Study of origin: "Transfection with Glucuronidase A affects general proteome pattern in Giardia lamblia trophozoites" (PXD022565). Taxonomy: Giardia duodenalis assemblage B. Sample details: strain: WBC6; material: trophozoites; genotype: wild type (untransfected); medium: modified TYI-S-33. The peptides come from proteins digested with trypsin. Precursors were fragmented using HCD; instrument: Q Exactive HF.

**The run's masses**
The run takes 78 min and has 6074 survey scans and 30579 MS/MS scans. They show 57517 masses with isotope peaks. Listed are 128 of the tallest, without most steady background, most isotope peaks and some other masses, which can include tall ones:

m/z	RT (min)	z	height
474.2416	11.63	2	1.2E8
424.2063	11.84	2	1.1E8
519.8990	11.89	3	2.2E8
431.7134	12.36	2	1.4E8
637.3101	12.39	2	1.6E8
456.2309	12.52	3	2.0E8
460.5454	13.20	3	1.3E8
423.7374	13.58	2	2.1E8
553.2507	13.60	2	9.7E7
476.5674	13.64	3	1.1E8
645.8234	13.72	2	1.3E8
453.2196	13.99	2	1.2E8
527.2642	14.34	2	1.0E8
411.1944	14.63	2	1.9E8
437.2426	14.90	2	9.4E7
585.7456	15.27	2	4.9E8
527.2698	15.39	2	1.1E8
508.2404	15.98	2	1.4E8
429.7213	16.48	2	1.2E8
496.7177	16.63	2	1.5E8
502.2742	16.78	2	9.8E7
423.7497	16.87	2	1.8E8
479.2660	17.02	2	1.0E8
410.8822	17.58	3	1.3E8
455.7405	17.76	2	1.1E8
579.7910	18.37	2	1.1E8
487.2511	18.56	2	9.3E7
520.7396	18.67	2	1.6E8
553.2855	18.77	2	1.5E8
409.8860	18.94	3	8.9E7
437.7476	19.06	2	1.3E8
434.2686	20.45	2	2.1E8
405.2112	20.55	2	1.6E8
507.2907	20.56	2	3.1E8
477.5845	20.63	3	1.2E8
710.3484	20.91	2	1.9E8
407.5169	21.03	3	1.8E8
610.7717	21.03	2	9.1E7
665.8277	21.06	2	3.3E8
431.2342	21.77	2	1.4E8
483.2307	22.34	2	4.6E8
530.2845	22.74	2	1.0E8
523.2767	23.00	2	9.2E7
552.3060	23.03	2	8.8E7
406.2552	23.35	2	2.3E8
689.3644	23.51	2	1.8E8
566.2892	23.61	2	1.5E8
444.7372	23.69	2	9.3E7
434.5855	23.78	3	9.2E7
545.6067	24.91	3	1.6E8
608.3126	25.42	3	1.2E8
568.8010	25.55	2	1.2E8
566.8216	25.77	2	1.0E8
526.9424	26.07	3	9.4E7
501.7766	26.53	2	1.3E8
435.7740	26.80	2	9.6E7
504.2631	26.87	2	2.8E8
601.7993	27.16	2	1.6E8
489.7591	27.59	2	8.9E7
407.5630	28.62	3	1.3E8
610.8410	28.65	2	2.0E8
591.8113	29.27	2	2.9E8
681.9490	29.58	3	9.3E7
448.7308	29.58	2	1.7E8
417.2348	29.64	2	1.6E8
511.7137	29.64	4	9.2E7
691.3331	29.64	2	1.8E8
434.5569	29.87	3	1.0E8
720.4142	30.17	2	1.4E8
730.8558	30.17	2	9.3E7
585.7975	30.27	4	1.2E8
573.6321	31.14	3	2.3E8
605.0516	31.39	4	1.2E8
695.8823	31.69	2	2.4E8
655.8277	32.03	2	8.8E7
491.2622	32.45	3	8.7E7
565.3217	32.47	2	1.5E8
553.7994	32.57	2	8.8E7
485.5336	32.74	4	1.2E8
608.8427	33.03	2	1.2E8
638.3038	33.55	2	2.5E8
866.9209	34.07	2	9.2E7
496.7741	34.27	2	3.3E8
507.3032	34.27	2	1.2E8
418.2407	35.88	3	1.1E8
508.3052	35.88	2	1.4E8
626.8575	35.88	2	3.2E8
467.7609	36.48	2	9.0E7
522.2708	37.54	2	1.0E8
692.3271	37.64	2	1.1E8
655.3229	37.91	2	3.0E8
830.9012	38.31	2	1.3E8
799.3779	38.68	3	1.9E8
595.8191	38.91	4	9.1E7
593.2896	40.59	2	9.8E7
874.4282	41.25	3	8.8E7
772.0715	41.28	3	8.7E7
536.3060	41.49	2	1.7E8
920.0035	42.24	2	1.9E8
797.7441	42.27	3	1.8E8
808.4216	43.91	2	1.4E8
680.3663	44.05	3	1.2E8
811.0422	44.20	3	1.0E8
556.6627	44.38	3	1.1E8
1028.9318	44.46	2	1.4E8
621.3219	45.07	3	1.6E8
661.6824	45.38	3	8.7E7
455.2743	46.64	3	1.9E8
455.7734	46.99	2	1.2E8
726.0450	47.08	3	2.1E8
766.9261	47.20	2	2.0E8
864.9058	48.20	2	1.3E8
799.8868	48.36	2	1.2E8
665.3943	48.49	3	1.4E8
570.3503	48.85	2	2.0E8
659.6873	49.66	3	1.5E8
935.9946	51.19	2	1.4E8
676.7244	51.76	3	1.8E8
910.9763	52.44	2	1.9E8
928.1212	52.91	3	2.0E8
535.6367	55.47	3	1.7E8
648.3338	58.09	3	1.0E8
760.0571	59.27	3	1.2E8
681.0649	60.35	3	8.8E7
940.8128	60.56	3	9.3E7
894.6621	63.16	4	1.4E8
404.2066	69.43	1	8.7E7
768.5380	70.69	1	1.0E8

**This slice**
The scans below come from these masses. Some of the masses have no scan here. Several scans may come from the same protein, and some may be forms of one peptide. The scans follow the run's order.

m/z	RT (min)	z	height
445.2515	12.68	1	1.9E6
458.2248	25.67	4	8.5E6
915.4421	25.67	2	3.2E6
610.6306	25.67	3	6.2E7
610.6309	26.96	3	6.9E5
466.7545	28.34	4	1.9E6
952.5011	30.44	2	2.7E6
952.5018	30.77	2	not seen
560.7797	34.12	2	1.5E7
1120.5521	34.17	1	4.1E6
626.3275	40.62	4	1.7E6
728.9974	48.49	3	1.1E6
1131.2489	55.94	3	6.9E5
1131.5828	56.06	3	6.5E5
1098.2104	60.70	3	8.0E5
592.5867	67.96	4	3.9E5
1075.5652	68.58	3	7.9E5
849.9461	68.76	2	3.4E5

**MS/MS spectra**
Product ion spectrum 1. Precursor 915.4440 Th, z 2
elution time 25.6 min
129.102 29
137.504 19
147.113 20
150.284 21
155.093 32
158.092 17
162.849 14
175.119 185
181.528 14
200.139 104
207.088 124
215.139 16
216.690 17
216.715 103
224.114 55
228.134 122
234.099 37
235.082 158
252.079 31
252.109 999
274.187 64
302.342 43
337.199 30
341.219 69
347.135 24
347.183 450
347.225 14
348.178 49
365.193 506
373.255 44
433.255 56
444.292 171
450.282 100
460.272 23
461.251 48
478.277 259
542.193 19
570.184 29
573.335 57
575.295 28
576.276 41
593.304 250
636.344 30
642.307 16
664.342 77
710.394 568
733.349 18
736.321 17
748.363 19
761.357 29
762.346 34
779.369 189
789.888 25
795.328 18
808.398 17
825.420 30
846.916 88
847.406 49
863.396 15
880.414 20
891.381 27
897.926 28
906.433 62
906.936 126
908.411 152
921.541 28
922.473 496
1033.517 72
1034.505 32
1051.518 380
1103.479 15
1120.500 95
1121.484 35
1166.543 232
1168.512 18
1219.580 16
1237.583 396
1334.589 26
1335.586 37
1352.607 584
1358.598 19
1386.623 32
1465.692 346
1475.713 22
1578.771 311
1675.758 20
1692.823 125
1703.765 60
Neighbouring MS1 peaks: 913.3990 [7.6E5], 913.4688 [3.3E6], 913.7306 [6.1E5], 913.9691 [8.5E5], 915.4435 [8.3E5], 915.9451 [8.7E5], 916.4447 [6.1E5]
Labelled peaks: 175.119 y1 | 274.187 y2 | 373.255 y3 | 444.292 y4 | 573.335 y5 | 710.394 y6 | 825.420 y7 | 922.473 y8 | 1051.518 y9 | 1166.543 y10 | 1237.583 y11 | 1352.607 y12 | 1465.692 y13 | 733.349 y13^2 | 1578.771 y14 | 789.888 y14^2 | 1692.823 y15 | 846.916 y15^2 | 252.109 b2 | 365.193 b3 | 478.277 b4 | 593.304 b5 | 664.342 b6 | 779.369 b7 | 908.411 b8 | 1120.500 b10 | 158.092 y1-NH3 | 808.398 y7-NH3 | 1219.580 y11-H2O | 1334.589 y12-H2O | 1335.586 y12-NH3 | 234.099 b2-H2O | 235.082 b2-NH3 | 347.183 b3-H2O | 460.272 b4-H2O | 461.251 b4-NH3 | 575.295 b5-H2O | 576.276 b5-NH3 | 761.357 b7-H2O | 762.346 b7-NH3 | 891.381 b8-NH3 | 224.114 a2 | 337.199 a3 | 450.282 a4 | 636.344 a6 | 880.414 a8 | 906.433 parent-H2O^2 | 906.936 parent-NH3^2 | 200.139 int. NL-CO | 228.134 int. NL | 341.219 int. NLI
Putative IDs:
- HNLIDADEPDHEAVVR: 0.70
- HNLLDADEPDHEAVVR: 0.30
Leucine and isoleucine cannot be told apart here.

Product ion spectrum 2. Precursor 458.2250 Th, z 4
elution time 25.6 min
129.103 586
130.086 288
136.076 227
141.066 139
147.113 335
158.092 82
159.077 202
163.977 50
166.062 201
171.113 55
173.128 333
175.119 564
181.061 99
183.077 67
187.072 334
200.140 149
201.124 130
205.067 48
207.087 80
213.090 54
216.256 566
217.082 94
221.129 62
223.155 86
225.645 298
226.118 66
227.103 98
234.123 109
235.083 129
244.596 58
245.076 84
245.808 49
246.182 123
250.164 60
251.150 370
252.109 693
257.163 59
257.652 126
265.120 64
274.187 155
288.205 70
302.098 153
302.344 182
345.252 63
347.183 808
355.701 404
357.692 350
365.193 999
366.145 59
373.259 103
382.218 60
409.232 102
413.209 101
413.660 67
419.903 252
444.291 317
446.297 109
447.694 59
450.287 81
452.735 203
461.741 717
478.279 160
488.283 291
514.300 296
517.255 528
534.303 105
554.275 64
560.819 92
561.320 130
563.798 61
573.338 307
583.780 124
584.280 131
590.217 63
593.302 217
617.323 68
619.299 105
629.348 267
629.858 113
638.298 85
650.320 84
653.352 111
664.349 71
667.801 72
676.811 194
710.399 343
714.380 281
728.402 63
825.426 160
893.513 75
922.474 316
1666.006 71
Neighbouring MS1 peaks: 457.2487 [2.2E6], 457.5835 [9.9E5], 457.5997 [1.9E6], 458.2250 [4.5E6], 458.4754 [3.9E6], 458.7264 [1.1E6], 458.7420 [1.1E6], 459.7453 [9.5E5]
Labelled peaks: 175.119 y1 | 274.187 y2 | 373.259 y3 | 444.291 y4 | 573.338 y5 | 710.399 y6 | 355.701 y6^2 | 825.426 y7 | 413.209 y7^2 | 922.474 y8 | 461.741 y8^2 | 583.780 y10^2 | 619.299 y11^2 | 676.811 y12^2 | 252.109 b2 | 365.193 b3 | 478.279 b4 | 593.302 b5 | 664.349 b6 | 158.092 y1-NH3 | 257.163 y2-NH3 | 452.735 y8-H2O^2 | 517.255 y9-H2O^2 | 667.801 y12-H2O^2 | 235.083 b2-NH3 | 347.183 b3-H2O | 159.077 int. DA-CO | 171.113 int. AV | 187.072 int. DA | 217.082 int. DE-CO | 227.103 int. EP | 245.076 int. DE | 302.098 int. DAD | 584.280 y10^2 iso1
Putative IDs:
- HNLIDADEPDHEAVVR: 0.70
- HNLLDADEPDHEAVVR: 0.30
Leucine and isoleucine cannot be told apart here.

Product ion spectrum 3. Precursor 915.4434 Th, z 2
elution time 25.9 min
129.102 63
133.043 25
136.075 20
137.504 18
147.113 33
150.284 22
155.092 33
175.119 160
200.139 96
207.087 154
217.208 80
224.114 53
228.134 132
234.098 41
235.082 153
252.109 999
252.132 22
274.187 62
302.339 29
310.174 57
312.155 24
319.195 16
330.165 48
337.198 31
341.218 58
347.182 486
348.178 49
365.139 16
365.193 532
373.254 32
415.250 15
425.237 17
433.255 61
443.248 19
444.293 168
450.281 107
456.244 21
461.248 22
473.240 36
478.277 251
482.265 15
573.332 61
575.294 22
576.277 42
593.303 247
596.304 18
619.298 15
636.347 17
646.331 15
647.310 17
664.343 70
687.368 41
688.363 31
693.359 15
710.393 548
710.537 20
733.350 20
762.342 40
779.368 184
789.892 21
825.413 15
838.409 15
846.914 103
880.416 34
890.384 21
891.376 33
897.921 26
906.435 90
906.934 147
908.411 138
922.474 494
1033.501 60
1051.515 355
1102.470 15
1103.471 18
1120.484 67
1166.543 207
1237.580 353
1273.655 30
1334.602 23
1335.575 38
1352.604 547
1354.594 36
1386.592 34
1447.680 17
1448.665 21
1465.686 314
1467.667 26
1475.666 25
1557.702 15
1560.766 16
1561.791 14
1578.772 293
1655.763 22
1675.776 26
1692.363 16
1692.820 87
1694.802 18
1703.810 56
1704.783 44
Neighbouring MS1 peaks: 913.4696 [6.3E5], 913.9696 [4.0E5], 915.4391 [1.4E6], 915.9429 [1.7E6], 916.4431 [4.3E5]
Labelled peaks: 175.119 y1 | 274.187 y2 | 373.254 y3 | 444.293 y4 | 573.332 y5 | 710.393 y6 | 825.413 y7 | 922.474 y8 | 1051.515 y9 | 1166.543 y10 | 1237.580 y11 | 619.298 y11^2 | 1352.604 y12 | 1465.686 y13 | 733.350 y13^2 | 1578.772 y14 | 789.892 y14^2 | 1692.820 y15 | 846.914 y15^2 | 252.109 b2 | 365.193 b3 | 478.277 b4 | 593.303 b5 | 664.343 b6 | 779.368 b7 | 908.411 b8 | 1120.484 b10 | 1386.592 b12 | 1655.763 b15 | 1033.501 y9-H2O | 1334.602 y12-H2O | 1335.575 y12-NH3 | 1447.680 y13-H2O | 1448.665 y13-NH3 | 1560.766 y14-H2O | 234.098 b2-H2O | 235.082 b2-NH3 | 347.182 b3-H2O | 461.248 b4-NH3 | 575.294 b5-H2O | 576.277 b5-NH3 | 646.331 b6-H2O | 647.310 b6-NH3 | 762.342 b7-NH3 | 891.376 b8-NH3 | 1102.470 b10-H2O | 1103.471 b10-NH3 | 224.114 a2 | 337.198 a3 | 450.281 a4 | 636.347 a6 | 880.416 a8 | 906.435 parent-H2O^2 | 906.934 parent-NH3^2 | 200.139 int. NL-CO | 228.134 int. NL | 341.218 int. NLI | 456.244 int. NLID
Putative IDs:
- HNLIDADEPDHEAVVR: 0.70
- HNLLDADEPDHEAVVR: 0.30
Leucine and isoleucine cannot be told apart here.

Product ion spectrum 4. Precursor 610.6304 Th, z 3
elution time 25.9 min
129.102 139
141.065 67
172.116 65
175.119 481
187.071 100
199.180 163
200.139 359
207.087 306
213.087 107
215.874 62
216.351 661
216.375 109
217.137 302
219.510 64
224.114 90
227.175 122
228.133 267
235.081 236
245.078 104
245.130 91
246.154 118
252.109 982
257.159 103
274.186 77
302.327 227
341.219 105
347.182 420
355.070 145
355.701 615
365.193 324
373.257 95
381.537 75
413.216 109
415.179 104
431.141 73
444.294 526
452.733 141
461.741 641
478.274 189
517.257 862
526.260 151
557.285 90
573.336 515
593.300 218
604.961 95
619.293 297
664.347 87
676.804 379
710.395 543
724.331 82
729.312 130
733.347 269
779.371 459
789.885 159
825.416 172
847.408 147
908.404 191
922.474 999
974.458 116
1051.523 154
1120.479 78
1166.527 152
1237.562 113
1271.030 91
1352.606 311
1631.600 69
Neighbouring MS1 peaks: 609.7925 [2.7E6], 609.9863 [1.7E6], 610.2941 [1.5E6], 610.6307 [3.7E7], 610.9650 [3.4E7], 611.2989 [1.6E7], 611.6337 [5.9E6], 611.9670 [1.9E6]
Labelled peaks: 175.119 y1 | 274.186 y2 | 373.257 y3 | 444.294 y4 | 573.336 y5 | 710.395 y6 | 355.701 y6^2 | 825.416 y7 | 413.216 y7^2 | 922.474 y8 | 461.741 y8^2 | 1051.523 y9 | 526.260 y9^2 | 1166.527 y10 | 1237.562 y11 | 619.293 y11^2 | 1352.606 y12 | 676.804 y12^2 | 733.347 y13^2 | 789.885 y14^2 | 252.109 b2 | 365.193 b3 | 478.274 b4 | 593.300 b5 | 664.347 b6 | 779.371 b7 | 908.404 b8 | 1120.479 b10 | 729.312 b13^2 | 257.159 y2-NH3 | 452.733 y8-H2O^2 | 517.257 y9-H2O^2 | 724.331 y13-H2O^2 | 235.081 b2-NH3 | 347.182 b3-H2O | 224.114 a2 | 604.961 parent-NH3^3 | 187.071 int. DA | 199.180 int. LI-CO | 200.139 int. NL-CO | 213.087 int. PD | 227.175 int. LI | 228.133 int. NL | 245.078 int. DE | 341.219 int. NLI | 415.179 int. IDAD | 431.141 int. DADE
Putative IDs:
- HNLIDADEPDHEAVVR: 0.70
- HNLLDADEPDHEAVVR: 0.30
Leucine and isoleucine cannot be told apart here.

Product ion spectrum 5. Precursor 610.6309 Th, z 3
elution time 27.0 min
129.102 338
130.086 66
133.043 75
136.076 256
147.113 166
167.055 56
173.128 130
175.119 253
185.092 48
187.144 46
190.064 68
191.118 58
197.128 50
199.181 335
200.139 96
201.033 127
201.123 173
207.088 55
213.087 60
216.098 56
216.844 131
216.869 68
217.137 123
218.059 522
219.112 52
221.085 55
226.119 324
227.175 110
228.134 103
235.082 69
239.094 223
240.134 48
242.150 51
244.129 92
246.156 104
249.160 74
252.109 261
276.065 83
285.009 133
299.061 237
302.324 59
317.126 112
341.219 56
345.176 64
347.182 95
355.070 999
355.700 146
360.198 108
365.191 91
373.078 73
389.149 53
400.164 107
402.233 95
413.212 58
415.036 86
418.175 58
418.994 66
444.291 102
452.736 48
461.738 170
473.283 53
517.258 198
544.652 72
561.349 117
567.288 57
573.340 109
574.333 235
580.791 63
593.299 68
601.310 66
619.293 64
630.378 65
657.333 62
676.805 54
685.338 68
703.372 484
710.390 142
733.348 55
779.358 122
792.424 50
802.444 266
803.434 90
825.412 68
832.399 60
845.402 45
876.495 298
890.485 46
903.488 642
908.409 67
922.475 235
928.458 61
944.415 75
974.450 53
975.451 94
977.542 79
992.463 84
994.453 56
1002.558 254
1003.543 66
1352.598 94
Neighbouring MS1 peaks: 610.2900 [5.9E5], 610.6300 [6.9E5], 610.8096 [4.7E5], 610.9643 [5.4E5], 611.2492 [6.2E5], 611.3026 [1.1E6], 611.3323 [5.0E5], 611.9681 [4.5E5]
Labelled peaks: 175.119 y1 | 444.291 y4 | 573.340 y5 | 710.390 y6 | 355.700 y6^2 | 825.412 y7 | 413.212 y7^2 | 922.475 y8 | 461.738 y8^2 | 619.293 y11^2 | 1352.598 y12 | 676.805 y12^2 | 733.348 y13^2 | 252.109 b2 | 365.191 b3 | 593.299 b5 | 779.358 b7 | 908.409 b8 | 452.736 y8-H2O^2 | 517.258 y9-H2O^2 | 235.082 b2-NH3 | 347.182 b3-H2O
Putative IDs:
- HNLIDADEPDHEAVVR: 0.70
- HNLLDADEPDHEAVVR: 0.30
Leucine and isoleucine cannot be told apart here.

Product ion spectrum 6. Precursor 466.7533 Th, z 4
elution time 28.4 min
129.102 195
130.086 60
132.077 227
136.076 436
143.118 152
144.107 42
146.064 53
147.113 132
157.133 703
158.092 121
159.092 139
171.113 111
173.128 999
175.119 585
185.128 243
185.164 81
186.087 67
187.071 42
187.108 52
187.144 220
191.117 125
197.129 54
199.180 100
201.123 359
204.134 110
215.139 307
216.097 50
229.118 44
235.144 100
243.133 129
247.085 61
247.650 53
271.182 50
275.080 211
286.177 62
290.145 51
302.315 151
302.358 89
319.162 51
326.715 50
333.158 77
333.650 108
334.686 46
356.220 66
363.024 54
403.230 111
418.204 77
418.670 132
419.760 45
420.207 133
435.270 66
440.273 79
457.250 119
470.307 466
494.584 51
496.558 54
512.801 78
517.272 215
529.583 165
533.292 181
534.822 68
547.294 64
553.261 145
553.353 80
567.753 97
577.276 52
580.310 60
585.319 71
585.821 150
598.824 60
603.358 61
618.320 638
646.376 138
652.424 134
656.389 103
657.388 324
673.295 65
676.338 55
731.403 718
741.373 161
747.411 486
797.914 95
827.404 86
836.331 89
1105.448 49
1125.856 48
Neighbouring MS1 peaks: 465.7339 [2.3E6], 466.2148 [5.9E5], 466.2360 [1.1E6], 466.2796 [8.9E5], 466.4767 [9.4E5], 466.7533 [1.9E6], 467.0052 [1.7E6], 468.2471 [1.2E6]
Labelled peaks: 175.119 y1 | 440.273 y3 | 553.353 y4 | 652.424 y5 | 326.715 y5^2 | 419.760 y7^2 | 512.801 y9^2 | 598.824 y11^2 | 243.133 b2 | 356.220 b3 | 158.092 y1-NH3 | 215.139 a2
Putative IDs:
- IELPSQDGGESVVIHKR: 0.90

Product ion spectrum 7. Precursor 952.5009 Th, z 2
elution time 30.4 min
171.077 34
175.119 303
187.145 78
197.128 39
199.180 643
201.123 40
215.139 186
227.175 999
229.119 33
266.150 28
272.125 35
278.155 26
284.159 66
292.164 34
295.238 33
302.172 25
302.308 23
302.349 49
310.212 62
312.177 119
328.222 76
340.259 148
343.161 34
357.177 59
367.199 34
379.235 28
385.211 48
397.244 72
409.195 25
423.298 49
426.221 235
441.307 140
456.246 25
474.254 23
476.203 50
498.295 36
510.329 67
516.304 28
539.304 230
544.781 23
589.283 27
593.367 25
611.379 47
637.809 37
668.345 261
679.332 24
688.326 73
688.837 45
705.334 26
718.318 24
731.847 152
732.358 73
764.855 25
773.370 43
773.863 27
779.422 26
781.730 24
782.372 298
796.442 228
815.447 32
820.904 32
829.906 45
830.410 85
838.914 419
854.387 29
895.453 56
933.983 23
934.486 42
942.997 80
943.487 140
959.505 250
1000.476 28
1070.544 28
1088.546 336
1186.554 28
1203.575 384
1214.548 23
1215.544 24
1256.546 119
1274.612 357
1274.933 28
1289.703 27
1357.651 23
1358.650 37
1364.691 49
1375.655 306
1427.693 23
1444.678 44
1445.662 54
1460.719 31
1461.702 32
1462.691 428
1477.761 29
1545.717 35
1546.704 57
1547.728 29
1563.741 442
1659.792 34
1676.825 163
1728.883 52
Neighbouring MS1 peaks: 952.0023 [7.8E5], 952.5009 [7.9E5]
Labelled peaks: 175.119 y1 | 312.177 y2 | 426.221 y3 | 539.304 y4 | 668.345 y5 | 796.442 y6 | 959.505 y7 | 1088.546 y8 | 544.781 y8^2 | 1203.575 y9 | 1274.612 y10 | 637.809 y10^2 | 1375.655 y11 | 688.326 y11^2 | 1462.691 y12 | 731.847 y12^2 | 1563.741 y13 | 782.372 y13^2 | 1676.825 y14 | 838.914 y14^2 | 895.453 y15^2 | 227.175 b2 | 340.259 b3 | 441.307 b4 | 815.447 b8 | 1364.691 b12 | 1728.883 b15 | 409.195 y3-NH3 | 779.422 y6-NH3 | 1070.544 y8-H2O | 1186.554 y9-NH3 | 1357.651 y11-H2O | 679.332 y11-H2O^2 | 1444.678 y12-H2O | 1445.662 y12-NH3 | 1545.717 y13-H2O | 1546.704 y13-NH3 | 773.370 y13-H2O^2 | 773.863 y13-NH3^2 | 1659.792 y14-NH3 | 829.906 y14-H2O^2 | 423.298 b4-H2O | 510.329 b5-H2O | 611.379 b6-H2O | 199.180 a2 | 942.997 parent-H2O^2 | 943.487 parent-NH3^2 | 187.145 int. IT-CO | 197.128 int. IT-H2O | 215.139 int. IT | 284.159 int. ITS-H2O | 292.164 int. YK | 302.172 int. ITS | 310.212 int. IIT-H2O | 328.222 int. IIT | 357.177 int. EIN | 830.410 y14-H2O^2 iso1 | 1358.650 y11-H2O iso1
Putative IDs:
- LIITSTADEYKEINHR at M+1: 0.75
- LLITSTADEYKEINHR at M+1: 0.20
Leucine and isoleucine cannot be told apart here.

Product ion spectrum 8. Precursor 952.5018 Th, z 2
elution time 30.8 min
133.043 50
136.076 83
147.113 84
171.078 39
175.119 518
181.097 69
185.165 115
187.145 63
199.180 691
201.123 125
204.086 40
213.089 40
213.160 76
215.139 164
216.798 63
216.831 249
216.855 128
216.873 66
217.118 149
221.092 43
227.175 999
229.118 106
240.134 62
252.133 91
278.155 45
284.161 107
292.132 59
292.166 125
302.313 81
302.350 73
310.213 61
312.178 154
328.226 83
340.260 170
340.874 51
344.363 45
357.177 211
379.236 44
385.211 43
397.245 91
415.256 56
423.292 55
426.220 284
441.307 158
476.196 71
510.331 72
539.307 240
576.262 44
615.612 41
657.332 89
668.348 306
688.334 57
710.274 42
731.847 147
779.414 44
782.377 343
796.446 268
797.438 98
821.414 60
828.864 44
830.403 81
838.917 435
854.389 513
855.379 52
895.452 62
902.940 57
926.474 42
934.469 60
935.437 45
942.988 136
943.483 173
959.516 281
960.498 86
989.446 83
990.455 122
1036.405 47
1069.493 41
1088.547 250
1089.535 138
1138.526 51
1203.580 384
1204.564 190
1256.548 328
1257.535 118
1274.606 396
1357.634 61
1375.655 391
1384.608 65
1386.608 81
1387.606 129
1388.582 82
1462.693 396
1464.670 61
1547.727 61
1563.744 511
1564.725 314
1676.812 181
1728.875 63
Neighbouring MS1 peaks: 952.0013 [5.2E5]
Labelled peaks: 175.119 y1 | 312.178 y2 | 426.220 y3 | 539.307 y4 | 668.348 y5 | 796.446 y6 | 959.516 y7 | 1088.547 y8 | 1203.580 y9 | 1274.606 y10 | 1375.655 y11 | 688.334 y11^2 | 1462.693 y12 | 731.847 y12^2 | 1563.744 y13 | 782.377 y13^2 | 1676.812 y14 | 838.917 y14^2 | 895.452 y15^2 | 227.175 b2 | 340.260 b3 | 441.307 b4 | 1728.875 b15 | 779.414 y6-NH3 | 1357.634 y11-H2O | 830.403 y14-NH3^2 | 423.292 b4-H2O | 510.331 b5-H2O | 797.438 b8-H2O | 926.474 b9-H2O | 1089.535 b10-H2O | 199.180 a2 | 942.988 parent-H2O^2 | 943.483 parent-NH3^2 | 187.145 int. IT-CO | 215.139 int. IT | 292.166 int. YK | 310.213 int. IIT-H2O | 328.226 int. IIT | 357.177 int. EIN | 415.256 int. IITS | 136.076 immonium Y
Putative IDs:
- LIITSTADEYKEINHR at M+1: 0.75
- LLITSTADEYKEINHR at M+1: 0.20
Leucine and isoleucine cannot be told apart here.

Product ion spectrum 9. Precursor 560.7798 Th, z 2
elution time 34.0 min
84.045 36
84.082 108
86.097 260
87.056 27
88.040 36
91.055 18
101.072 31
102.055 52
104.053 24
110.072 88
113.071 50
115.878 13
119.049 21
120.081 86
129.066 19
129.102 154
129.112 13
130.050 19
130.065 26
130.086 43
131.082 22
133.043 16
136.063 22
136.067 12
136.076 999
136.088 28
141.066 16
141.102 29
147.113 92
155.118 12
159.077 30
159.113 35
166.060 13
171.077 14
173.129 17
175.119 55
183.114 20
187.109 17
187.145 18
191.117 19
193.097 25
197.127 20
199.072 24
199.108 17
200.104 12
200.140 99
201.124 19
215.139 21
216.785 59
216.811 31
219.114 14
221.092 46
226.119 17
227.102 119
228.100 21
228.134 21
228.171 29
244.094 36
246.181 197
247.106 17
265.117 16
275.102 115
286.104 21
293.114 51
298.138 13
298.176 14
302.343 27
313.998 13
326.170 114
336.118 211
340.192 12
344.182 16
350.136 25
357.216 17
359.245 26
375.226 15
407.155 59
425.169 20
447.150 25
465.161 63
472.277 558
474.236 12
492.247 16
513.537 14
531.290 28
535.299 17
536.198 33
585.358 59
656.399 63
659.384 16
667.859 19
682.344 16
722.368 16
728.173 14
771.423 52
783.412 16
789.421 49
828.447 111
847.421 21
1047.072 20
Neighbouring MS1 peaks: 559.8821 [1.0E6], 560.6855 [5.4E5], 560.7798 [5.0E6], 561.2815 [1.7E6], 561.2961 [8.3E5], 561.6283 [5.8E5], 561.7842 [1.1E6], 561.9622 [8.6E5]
Labelled peaks: 147.113 y1 | 246.181 y2 | 375.226 y3 | 472.277 y4 | 585.358 y5 | 656.399 y6 | 771.423 y7 | 828.447 y8 | 130.050 b1 | 293.114 b2 | 350.136 b3 | 465.161 b4 | 536.198 b5 | 129.102 y1-H2O | 130.086 y1-NH3 | 228.171 y2-H2O | 357.216 y3-H2O | 275.102 b2-H2O | 447.150 b4-H2O | 102.055 a1 | 265.117 a2 | 193.097 int. YG-CO | 199.108 int. PE-CO | 221.092 int. YG | 227.102 int. PE | 244.094 int. GDA | 326.170 int. PEV | 336.118 int. YGD | 407.155 int. YGDA | 84.045 immonium E-H2O | 84.082 immonium K-NH3 | 86.097 immonium L/I | 88.040 immonium D | 136.076 immonium Y
Putative IDs:
- [Acetyl]-SYGDAIPEVK: 0.99

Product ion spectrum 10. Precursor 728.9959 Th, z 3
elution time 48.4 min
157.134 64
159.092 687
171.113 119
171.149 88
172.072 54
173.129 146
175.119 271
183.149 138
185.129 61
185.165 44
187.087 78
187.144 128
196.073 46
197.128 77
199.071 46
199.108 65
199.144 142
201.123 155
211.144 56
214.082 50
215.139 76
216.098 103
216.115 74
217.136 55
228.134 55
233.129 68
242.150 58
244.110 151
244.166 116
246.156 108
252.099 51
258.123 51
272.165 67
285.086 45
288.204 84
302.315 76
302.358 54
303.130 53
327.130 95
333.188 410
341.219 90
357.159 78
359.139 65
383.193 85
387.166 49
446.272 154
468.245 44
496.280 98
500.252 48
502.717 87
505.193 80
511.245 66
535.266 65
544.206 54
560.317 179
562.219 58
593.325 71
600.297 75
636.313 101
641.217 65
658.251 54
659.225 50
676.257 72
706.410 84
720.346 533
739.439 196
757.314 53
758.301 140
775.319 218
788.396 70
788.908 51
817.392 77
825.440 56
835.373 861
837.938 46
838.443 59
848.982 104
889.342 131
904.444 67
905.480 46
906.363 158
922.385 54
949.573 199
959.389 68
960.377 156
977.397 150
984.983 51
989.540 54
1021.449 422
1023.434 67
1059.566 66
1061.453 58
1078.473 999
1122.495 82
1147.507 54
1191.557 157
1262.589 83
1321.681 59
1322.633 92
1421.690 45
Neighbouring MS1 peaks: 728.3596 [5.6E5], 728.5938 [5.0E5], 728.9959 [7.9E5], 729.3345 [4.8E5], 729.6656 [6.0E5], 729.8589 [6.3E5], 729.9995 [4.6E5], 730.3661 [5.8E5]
Labelled peaks: 175.119 y1 | 246.156 y2 | 333.188 y3 | 446.272 y4 | 560.317 y5 | 720.346 y6 | 835.373 y7 | 1021.449 y8 | 1078.473 y9 | 1191.557 y10 | 1262.589 y11 | 172.072 b2 | 676.257 b6 | 502.717 y8-NH3^2 | 1061.453 y9-NH3 | 252.099 b3-NH3 | 544.206 b5-NH3 | 658.251 b6-H2O | 659.225 b6-NH3 | 157.134 int. AL-CO | 171.113 int. LG | 173.129 int. IS-CO | 185.129 int. AL | 201.123 int. IS | 216.115 int. GW-CO | 228.134 int. NI | 242.150 int. ALG | 244.110 int. GW | 505.193 int. PYED | 159.092 immonium W
Putative IDs:
- NGPYEDIMALGWDC[Carbamidomethyl]NISAR at M+3: 0.98

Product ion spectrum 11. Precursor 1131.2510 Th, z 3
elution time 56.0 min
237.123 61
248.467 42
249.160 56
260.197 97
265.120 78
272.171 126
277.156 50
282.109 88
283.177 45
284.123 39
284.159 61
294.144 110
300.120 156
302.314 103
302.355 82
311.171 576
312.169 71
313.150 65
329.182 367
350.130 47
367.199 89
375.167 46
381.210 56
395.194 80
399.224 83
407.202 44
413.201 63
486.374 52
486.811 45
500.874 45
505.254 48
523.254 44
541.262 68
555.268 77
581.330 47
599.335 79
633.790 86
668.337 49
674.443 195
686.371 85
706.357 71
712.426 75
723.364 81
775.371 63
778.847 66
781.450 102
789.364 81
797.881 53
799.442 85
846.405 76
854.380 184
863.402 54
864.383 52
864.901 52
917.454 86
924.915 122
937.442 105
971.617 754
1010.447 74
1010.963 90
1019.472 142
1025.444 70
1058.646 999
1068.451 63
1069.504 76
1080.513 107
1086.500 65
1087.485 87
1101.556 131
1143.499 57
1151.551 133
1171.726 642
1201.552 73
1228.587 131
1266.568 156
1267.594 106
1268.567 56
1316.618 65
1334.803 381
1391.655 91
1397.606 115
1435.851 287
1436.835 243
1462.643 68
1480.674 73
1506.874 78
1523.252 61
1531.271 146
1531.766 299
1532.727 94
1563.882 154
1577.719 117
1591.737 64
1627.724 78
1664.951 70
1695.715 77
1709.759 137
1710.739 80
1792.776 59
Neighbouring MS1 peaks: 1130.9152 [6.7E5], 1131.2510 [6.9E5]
Labelled peaks: 260.197 y2 | 486.374 y4 | 674.443 y6 | 971.617 y9 | 1058.646 y10 | 1171.726 y11 | 1334.803 y12 | 1435.851 y13 | 1506.874 y14 | 1563.882 y15 | 1664.951 y16 | 1531.271 y29^2 | 329.182 b3 | 541.262 b5 | 797.881 b15^2 | 863.402 b16^2 | 311.171 b3-H2O | 523.254 b5-H2O | 723.364 b7-H2O | 1228.587 b12-NH3 | 1391.655 b13-NH3 | 1577.719 b15-NH3 | 789.364 b15-NH3^2 | 854.380 b16-H2O^2 | 1019.472 b20-H2O^2 | 1201.552 b23-NH3^2 | 237.123 int. TY-CO | 249.160 int. YL-CO | 265.120 int. TY | 277.156 int. YL | 282.109 int. PDS-H2O | 300.120 int. PDS | 399.224 int. LSPT | 413.201 int. SIPD | 505.254 int. PQHAA | 1531.766 y29^2 iso1
Putative IDs:
- QSIPDSLPQHAAYADMTGATYLSPTVTSLILK at M+2: 0.90

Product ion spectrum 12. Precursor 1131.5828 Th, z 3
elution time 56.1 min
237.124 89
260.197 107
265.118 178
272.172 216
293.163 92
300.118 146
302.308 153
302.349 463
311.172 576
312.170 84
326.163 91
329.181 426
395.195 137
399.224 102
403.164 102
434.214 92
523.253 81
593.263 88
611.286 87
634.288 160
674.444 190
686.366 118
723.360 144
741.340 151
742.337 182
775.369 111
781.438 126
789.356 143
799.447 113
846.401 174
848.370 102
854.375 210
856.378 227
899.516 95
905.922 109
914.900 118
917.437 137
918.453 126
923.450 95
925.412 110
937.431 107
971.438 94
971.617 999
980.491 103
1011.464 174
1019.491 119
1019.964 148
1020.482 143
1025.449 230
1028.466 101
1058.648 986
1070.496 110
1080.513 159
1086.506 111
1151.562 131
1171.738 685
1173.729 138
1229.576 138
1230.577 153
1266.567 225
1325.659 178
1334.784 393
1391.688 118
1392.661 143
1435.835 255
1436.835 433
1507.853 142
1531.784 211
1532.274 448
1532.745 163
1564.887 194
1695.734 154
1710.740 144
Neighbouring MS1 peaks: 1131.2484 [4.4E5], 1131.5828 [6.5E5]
Labelled peaks: 260.197 y2 | 674.444 y6 | 971.617 y9 | 1058.648 y10 | 1171.738 y11 | 1334.784 y12 | 1435.835 y13 | 1325.659 y25^2 | 1531.784 y29^2 | 329.181 b3 | 311.172 b3-H2O | 523.253 b5-H2O | 723.360 b7-H2O | 1086.506 b10-H2O | 1229.576 b12-NH3 | 1392.661 b13-NH3 | 789.356 b15-H2O^2 | 1019.964 b20-H2O^2 | 237.124 int. TY-CO | 265.118 int. TY | 300.118 int. PDS | 399.224 int. LSPT | 1230.577 b12-NH3 iso1 | 1436.835 y13 iso1 | 1532.274 y29^2 iso1
Putative IDs:
- QSIPDSLPQ[Deamidated]HAAYADMTGATYLSPTVTSLILK at M+2: 0.70
- QSIPDSLPQHAAYADMTGATYLSPTVTSLILK at M+3: 0.15
The 1 Da shift has two readings: isotope or deamidation.

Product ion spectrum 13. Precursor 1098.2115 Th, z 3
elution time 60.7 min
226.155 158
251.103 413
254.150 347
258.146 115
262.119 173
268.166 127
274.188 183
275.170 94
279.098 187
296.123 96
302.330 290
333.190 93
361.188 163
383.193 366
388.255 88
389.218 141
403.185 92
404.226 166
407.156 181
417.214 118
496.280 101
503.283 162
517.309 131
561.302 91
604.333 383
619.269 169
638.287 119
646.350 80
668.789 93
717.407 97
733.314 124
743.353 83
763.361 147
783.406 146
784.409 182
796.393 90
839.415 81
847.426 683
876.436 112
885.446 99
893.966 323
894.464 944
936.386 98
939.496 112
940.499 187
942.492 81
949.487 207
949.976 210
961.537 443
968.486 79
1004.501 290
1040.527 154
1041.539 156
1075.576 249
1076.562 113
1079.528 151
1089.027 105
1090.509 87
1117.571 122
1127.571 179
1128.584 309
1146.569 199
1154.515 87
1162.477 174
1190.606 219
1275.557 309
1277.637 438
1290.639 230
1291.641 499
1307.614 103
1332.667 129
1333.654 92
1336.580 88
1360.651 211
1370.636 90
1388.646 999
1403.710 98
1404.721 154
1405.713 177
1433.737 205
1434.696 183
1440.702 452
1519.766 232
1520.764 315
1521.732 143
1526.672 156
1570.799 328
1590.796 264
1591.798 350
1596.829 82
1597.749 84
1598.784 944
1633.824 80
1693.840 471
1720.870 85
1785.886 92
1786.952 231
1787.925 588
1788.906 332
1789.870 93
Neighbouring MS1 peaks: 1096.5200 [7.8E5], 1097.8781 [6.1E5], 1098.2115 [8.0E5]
Labelled peaks: 275.170 y2 | 388.255 y3 | 503.283 y4 | 604.333 y5 | 717.407 y6 | 961.537 y8 | 1075.576 y9 | 1190.606 y10 | 1277.637 y11 | 1440.702 y12 | 1693.840 y15 | 847.426 y15^2 | 936.386 b7 | 1162.477 b9 | 1275.557 b10 | 638.287 b10^2 | 1388.646 b11 | 743.353 b12^2 | 1598.784 b13 | 258.146 y2-NH3 | 1788.906 y16-H2O | 1520.764 y26-NH3^2 | 1370.636 b11-H2O | 839.415 b14-H2O^2 | 1360.651 a11 | 1570.799 a13 | 254.150 int. PGV | 268.166 int. LPG | 417.214 int. PGVY | 619.269 int. PGVYSD
Putative IDs:
- AYWEDDRPELLPLPGVYSDNPFITDLQK at M+1: 0.99

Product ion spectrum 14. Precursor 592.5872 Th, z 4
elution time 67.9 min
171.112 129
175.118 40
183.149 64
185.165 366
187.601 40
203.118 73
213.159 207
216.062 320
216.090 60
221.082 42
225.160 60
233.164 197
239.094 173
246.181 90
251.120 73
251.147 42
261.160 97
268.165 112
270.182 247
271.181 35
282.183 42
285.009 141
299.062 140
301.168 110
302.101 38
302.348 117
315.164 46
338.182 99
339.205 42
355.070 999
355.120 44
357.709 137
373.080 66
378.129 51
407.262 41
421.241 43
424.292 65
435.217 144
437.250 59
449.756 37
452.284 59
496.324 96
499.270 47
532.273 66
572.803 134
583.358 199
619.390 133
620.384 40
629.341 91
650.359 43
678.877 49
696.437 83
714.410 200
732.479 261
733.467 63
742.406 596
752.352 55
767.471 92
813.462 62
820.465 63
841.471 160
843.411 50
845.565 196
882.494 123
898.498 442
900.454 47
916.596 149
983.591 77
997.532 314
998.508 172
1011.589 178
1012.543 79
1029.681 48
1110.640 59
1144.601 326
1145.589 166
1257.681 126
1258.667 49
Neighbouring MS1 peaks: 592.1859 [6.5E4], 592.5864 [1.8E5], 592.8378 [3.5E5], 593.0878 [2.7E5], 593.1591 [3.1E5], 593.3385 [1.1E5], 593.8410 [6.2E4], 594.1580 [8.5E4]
Labelled peaks: 246.181 y2 | 496.324 y4 | 583.358 y5 | 696.437 y6 | 767.471 y7 | 882.494 y8 | 997.532 y9 | 499.270 y9^2 | 1144.601 y10 | 572.803 y10^2 | 1257.681 y11 | 629.341 y11^2 | 678.877 y12^2 | 813.462 y15^2 | 435.217 b3 | 532.273 b4 | 315.164 b5^2 | 742.406 b6 | 841.471 b7 | 421.241 b7^2 | 898.498 b8 | 449.756 b8^2 | 1011.589 b9 | 1110.640 b10 | 251.120 a2 | 714.410 a6 | 983.591 a9 | 270.182 int. LVG | 338.182 int. LSH | 378.129 int. FDD | 407.262 int. PPLV | 437.250 int. SHLV
Putative IDs:
- FMRPPLVGIVLFDDALSHLVK: 0.99

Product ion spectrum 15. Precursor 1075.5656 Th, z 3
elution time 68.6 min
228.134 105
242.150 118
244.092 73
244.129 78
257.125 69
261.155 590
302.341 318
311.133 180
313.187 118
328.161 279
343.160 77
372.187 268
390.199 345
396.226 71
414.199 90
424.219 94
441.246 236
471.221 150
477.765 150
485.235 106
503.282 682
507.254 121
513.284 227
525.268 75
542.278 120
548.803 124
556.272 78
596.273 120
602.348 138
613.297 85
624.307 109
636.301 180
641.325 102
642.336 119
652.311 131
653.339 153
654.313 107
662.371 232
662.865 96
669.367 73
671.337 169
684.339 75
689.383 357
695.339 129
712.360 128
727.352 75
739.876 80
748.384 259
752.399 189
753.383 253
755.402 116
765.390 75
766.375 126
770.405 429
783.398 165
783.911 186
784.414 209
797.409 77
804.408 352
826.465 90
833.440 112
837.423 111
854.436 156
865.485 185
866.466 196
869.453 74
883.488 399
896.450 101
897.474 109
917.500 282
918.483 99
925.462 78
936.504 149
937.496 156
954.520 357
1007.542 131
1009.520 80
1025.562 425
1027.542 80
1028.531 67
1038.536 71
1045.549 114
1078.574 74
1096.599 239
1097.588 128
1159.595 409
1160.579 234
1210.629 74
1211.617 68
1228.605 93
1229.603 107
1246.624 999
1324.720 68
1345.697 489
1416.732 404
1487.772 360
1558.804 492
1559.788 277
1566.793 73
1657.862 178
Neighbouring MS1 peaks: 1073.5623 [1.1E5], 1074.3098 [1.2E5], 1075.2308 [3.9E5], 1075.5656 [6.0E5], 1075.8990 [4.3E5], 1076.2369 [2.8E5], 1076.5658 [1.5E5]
Labelled peaks: 261.155 y2 | 390.199 y3 | 503.282 y4 | 602.348 y5 | 689.383 y6 | 804.408 y7 | 917.500 y8 | 1045.549 y9 | 1159.595 y10 | 1246.624 y11 | 1345.697 y12 | 1416.732 y13 | 1487.772 y14 | 1558.804 y15 | 1657.862 y16 | 328.161 b3 | 441.246 b4 | 671.337 b6 | 770.405 b7 | 883.488 b8 | 954.520 b9 | 1025.562 b10 | 1096.599 b11 | 1210.629 b12 | 244.129 y2-NH3 | 372.187 y3-H2O | 1027.542 y9-H2O | 1028.531 y9-NH3 | 1228.605 y11-H2O | 1229.603 y11-NH3 | 311.133 b3-NH3 | 424.219 b4-NH3 | 525.268 b5-NH3 | 654.313 b6-NH3 | 752.399 b7-H2O | 753.383 b7-NH3 | 865.485 b8-H2O | 866.466 b8-NH3 | 936.504 b9-H2O | 937.496 b9-NH3 | 228.134 int. NL | 242.150 int. QL | 244.092 int. EN | 257.125 int. AAN | 313.187 int. AQL | 343.160 int. NLD | 414.199 int. ANLD | 471.221 int. NQLD
Putative IDs:
- QAQLTEVLAAANLDGAVAAAVSNQLDSVLENK at M+1: 0.98

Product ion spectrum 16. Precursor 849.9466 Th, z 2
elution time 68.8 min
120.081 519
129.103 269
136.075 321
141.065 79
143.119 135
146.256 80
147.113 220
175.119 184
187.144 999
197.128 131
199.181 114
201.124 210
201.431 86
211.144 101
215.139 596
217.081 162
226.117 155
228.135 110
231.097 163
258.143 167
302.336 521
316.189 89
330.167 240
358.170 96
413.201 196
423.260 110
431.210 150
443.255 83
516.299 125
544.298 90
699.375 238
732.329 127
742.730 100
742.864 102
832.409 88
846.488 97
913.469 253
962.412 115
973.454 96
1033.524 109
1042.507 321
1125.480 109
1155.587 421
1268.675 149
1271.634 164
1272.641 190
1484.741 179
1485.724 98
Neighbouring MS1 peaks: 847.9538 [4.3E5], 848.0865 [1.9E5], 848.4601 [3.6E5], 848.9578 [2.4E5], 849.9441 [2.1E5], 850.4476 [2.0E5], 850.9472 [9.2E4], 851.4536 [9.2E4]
Labelled peaks: 147.113 y1 | 423.260 y3 | 699.375 y5 | 913.469 y7 | 1042.507 y8 | 1155.587 y9 | 1268.675 y10 | 1484.741 y12 | 215.139 b2 | 316.189 b3 | 431.210 b4 | 544.298 b5 | 129.103 y1-H2O | 197.128 b2-H2O | 413.201 b4-H2O | 187.144 a2 | 516.299 a5 | 217.081 int. TD | 330.167 int. LTD | 120.081 immonium F | 136.075 immonium Y
Putative IDs:
- TLTDILEDVFELYK: 0.99

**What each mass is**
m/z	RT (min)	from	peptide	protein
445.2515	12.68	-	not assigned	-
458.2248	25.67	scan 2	HNLIDADEPDHEAVVR (I or L uncertain)	Alpha-11 giardin (A0A132NUX2)
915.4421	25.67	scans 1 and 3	HNLIDADEPDHEAVVR (I or L uncertain)	Alpha-11 giardin (A0A132NUX2)
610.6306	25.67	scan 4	HNLIDADEPDHEAVVR (I or L uncertain)	Alpha-11 giardin (A0A132NUX2)
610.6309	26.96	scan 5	HNLIDADEPDHEAVVR (I or L uncertain)	Alpha-11 giardin (A0A132NUX2)
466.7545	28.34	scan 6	IELPSQDGGESVVIHKR	-
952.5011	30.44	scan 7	LIITSTADEYKEINHR at M+1 (I or L uncertain)	Alpha-11 giardin (A0A132NUX2)
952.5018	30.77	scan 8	LIITSTADEYKEINHR at M+1 (I or L uncertain)	Alpha-11 giardin (A0A132NUX2)
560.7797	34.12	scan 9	[Acetyl]-SYGDAIPEVK	Alpha-11 giardin (A0A132NUX2)
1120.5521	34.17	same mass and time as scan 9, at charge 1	[Acetyl]-SYGDAIPEVK	Alpha-11 giardin (A0A132NUX2)
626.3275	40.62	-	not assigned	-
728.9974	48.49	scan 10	NGPYEDIMALGWDC[Carbamidomethyl]NISAR at M+3	Alpha-11 giardin (A0A132NUX2)
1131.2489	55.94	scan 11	QSIPDSLPQHAAYADMTGATYLSPTVTSLILK at M+2	Dynein heavy chain (A0A132NVD8)
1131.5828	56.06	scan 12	QSIPDSLPQ[Deamidated]HAAYADMTGATYLSPTVTSLILK at M+2 (uncertain)	Dynein heavy chain (A0A132NVD8)
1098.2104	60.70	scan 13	AYWEDDRPELLPLPGVYSDNPFITDLQK at M+1	Dynein heavy chain (A0A132NVD8)
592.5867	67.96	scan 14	FMRPPLVGIVLFDDALSHLVK	Dynein heavy chain (A0A132NVD8)
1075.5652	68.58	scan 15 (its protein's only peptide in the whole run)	QAQLTEVLAAANLDGAVAAAVSNQLDSVLENK at M+1	Growth-arrest specific micro-tubule binding protein GAS8/ dynein regulatory complex (A0A132NQJ6) (rests on one peptide)
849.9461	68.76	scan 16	TLTDILEDVFELYK	Dynein heavy chain (A0A132NVD8)

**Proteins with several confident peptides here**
- Scans 1, 2, 3, 4, 5, 7, 8, 9 and 10: 4 peptides of Alpha-11 giardin (QR46_2509, A0A132NUX2). These scans cover residues 2-11, 59-77 and 162-193 of its 307 residues.
- Scans 11, 12, 13, 14 and 16: 4 peptides of Dynein heavy chain (QR46_1955, A0A132NVD8). These scans cover residues 787-818, 1823-1836, 3643-3663 and 4779-4806 of its 5555 residues.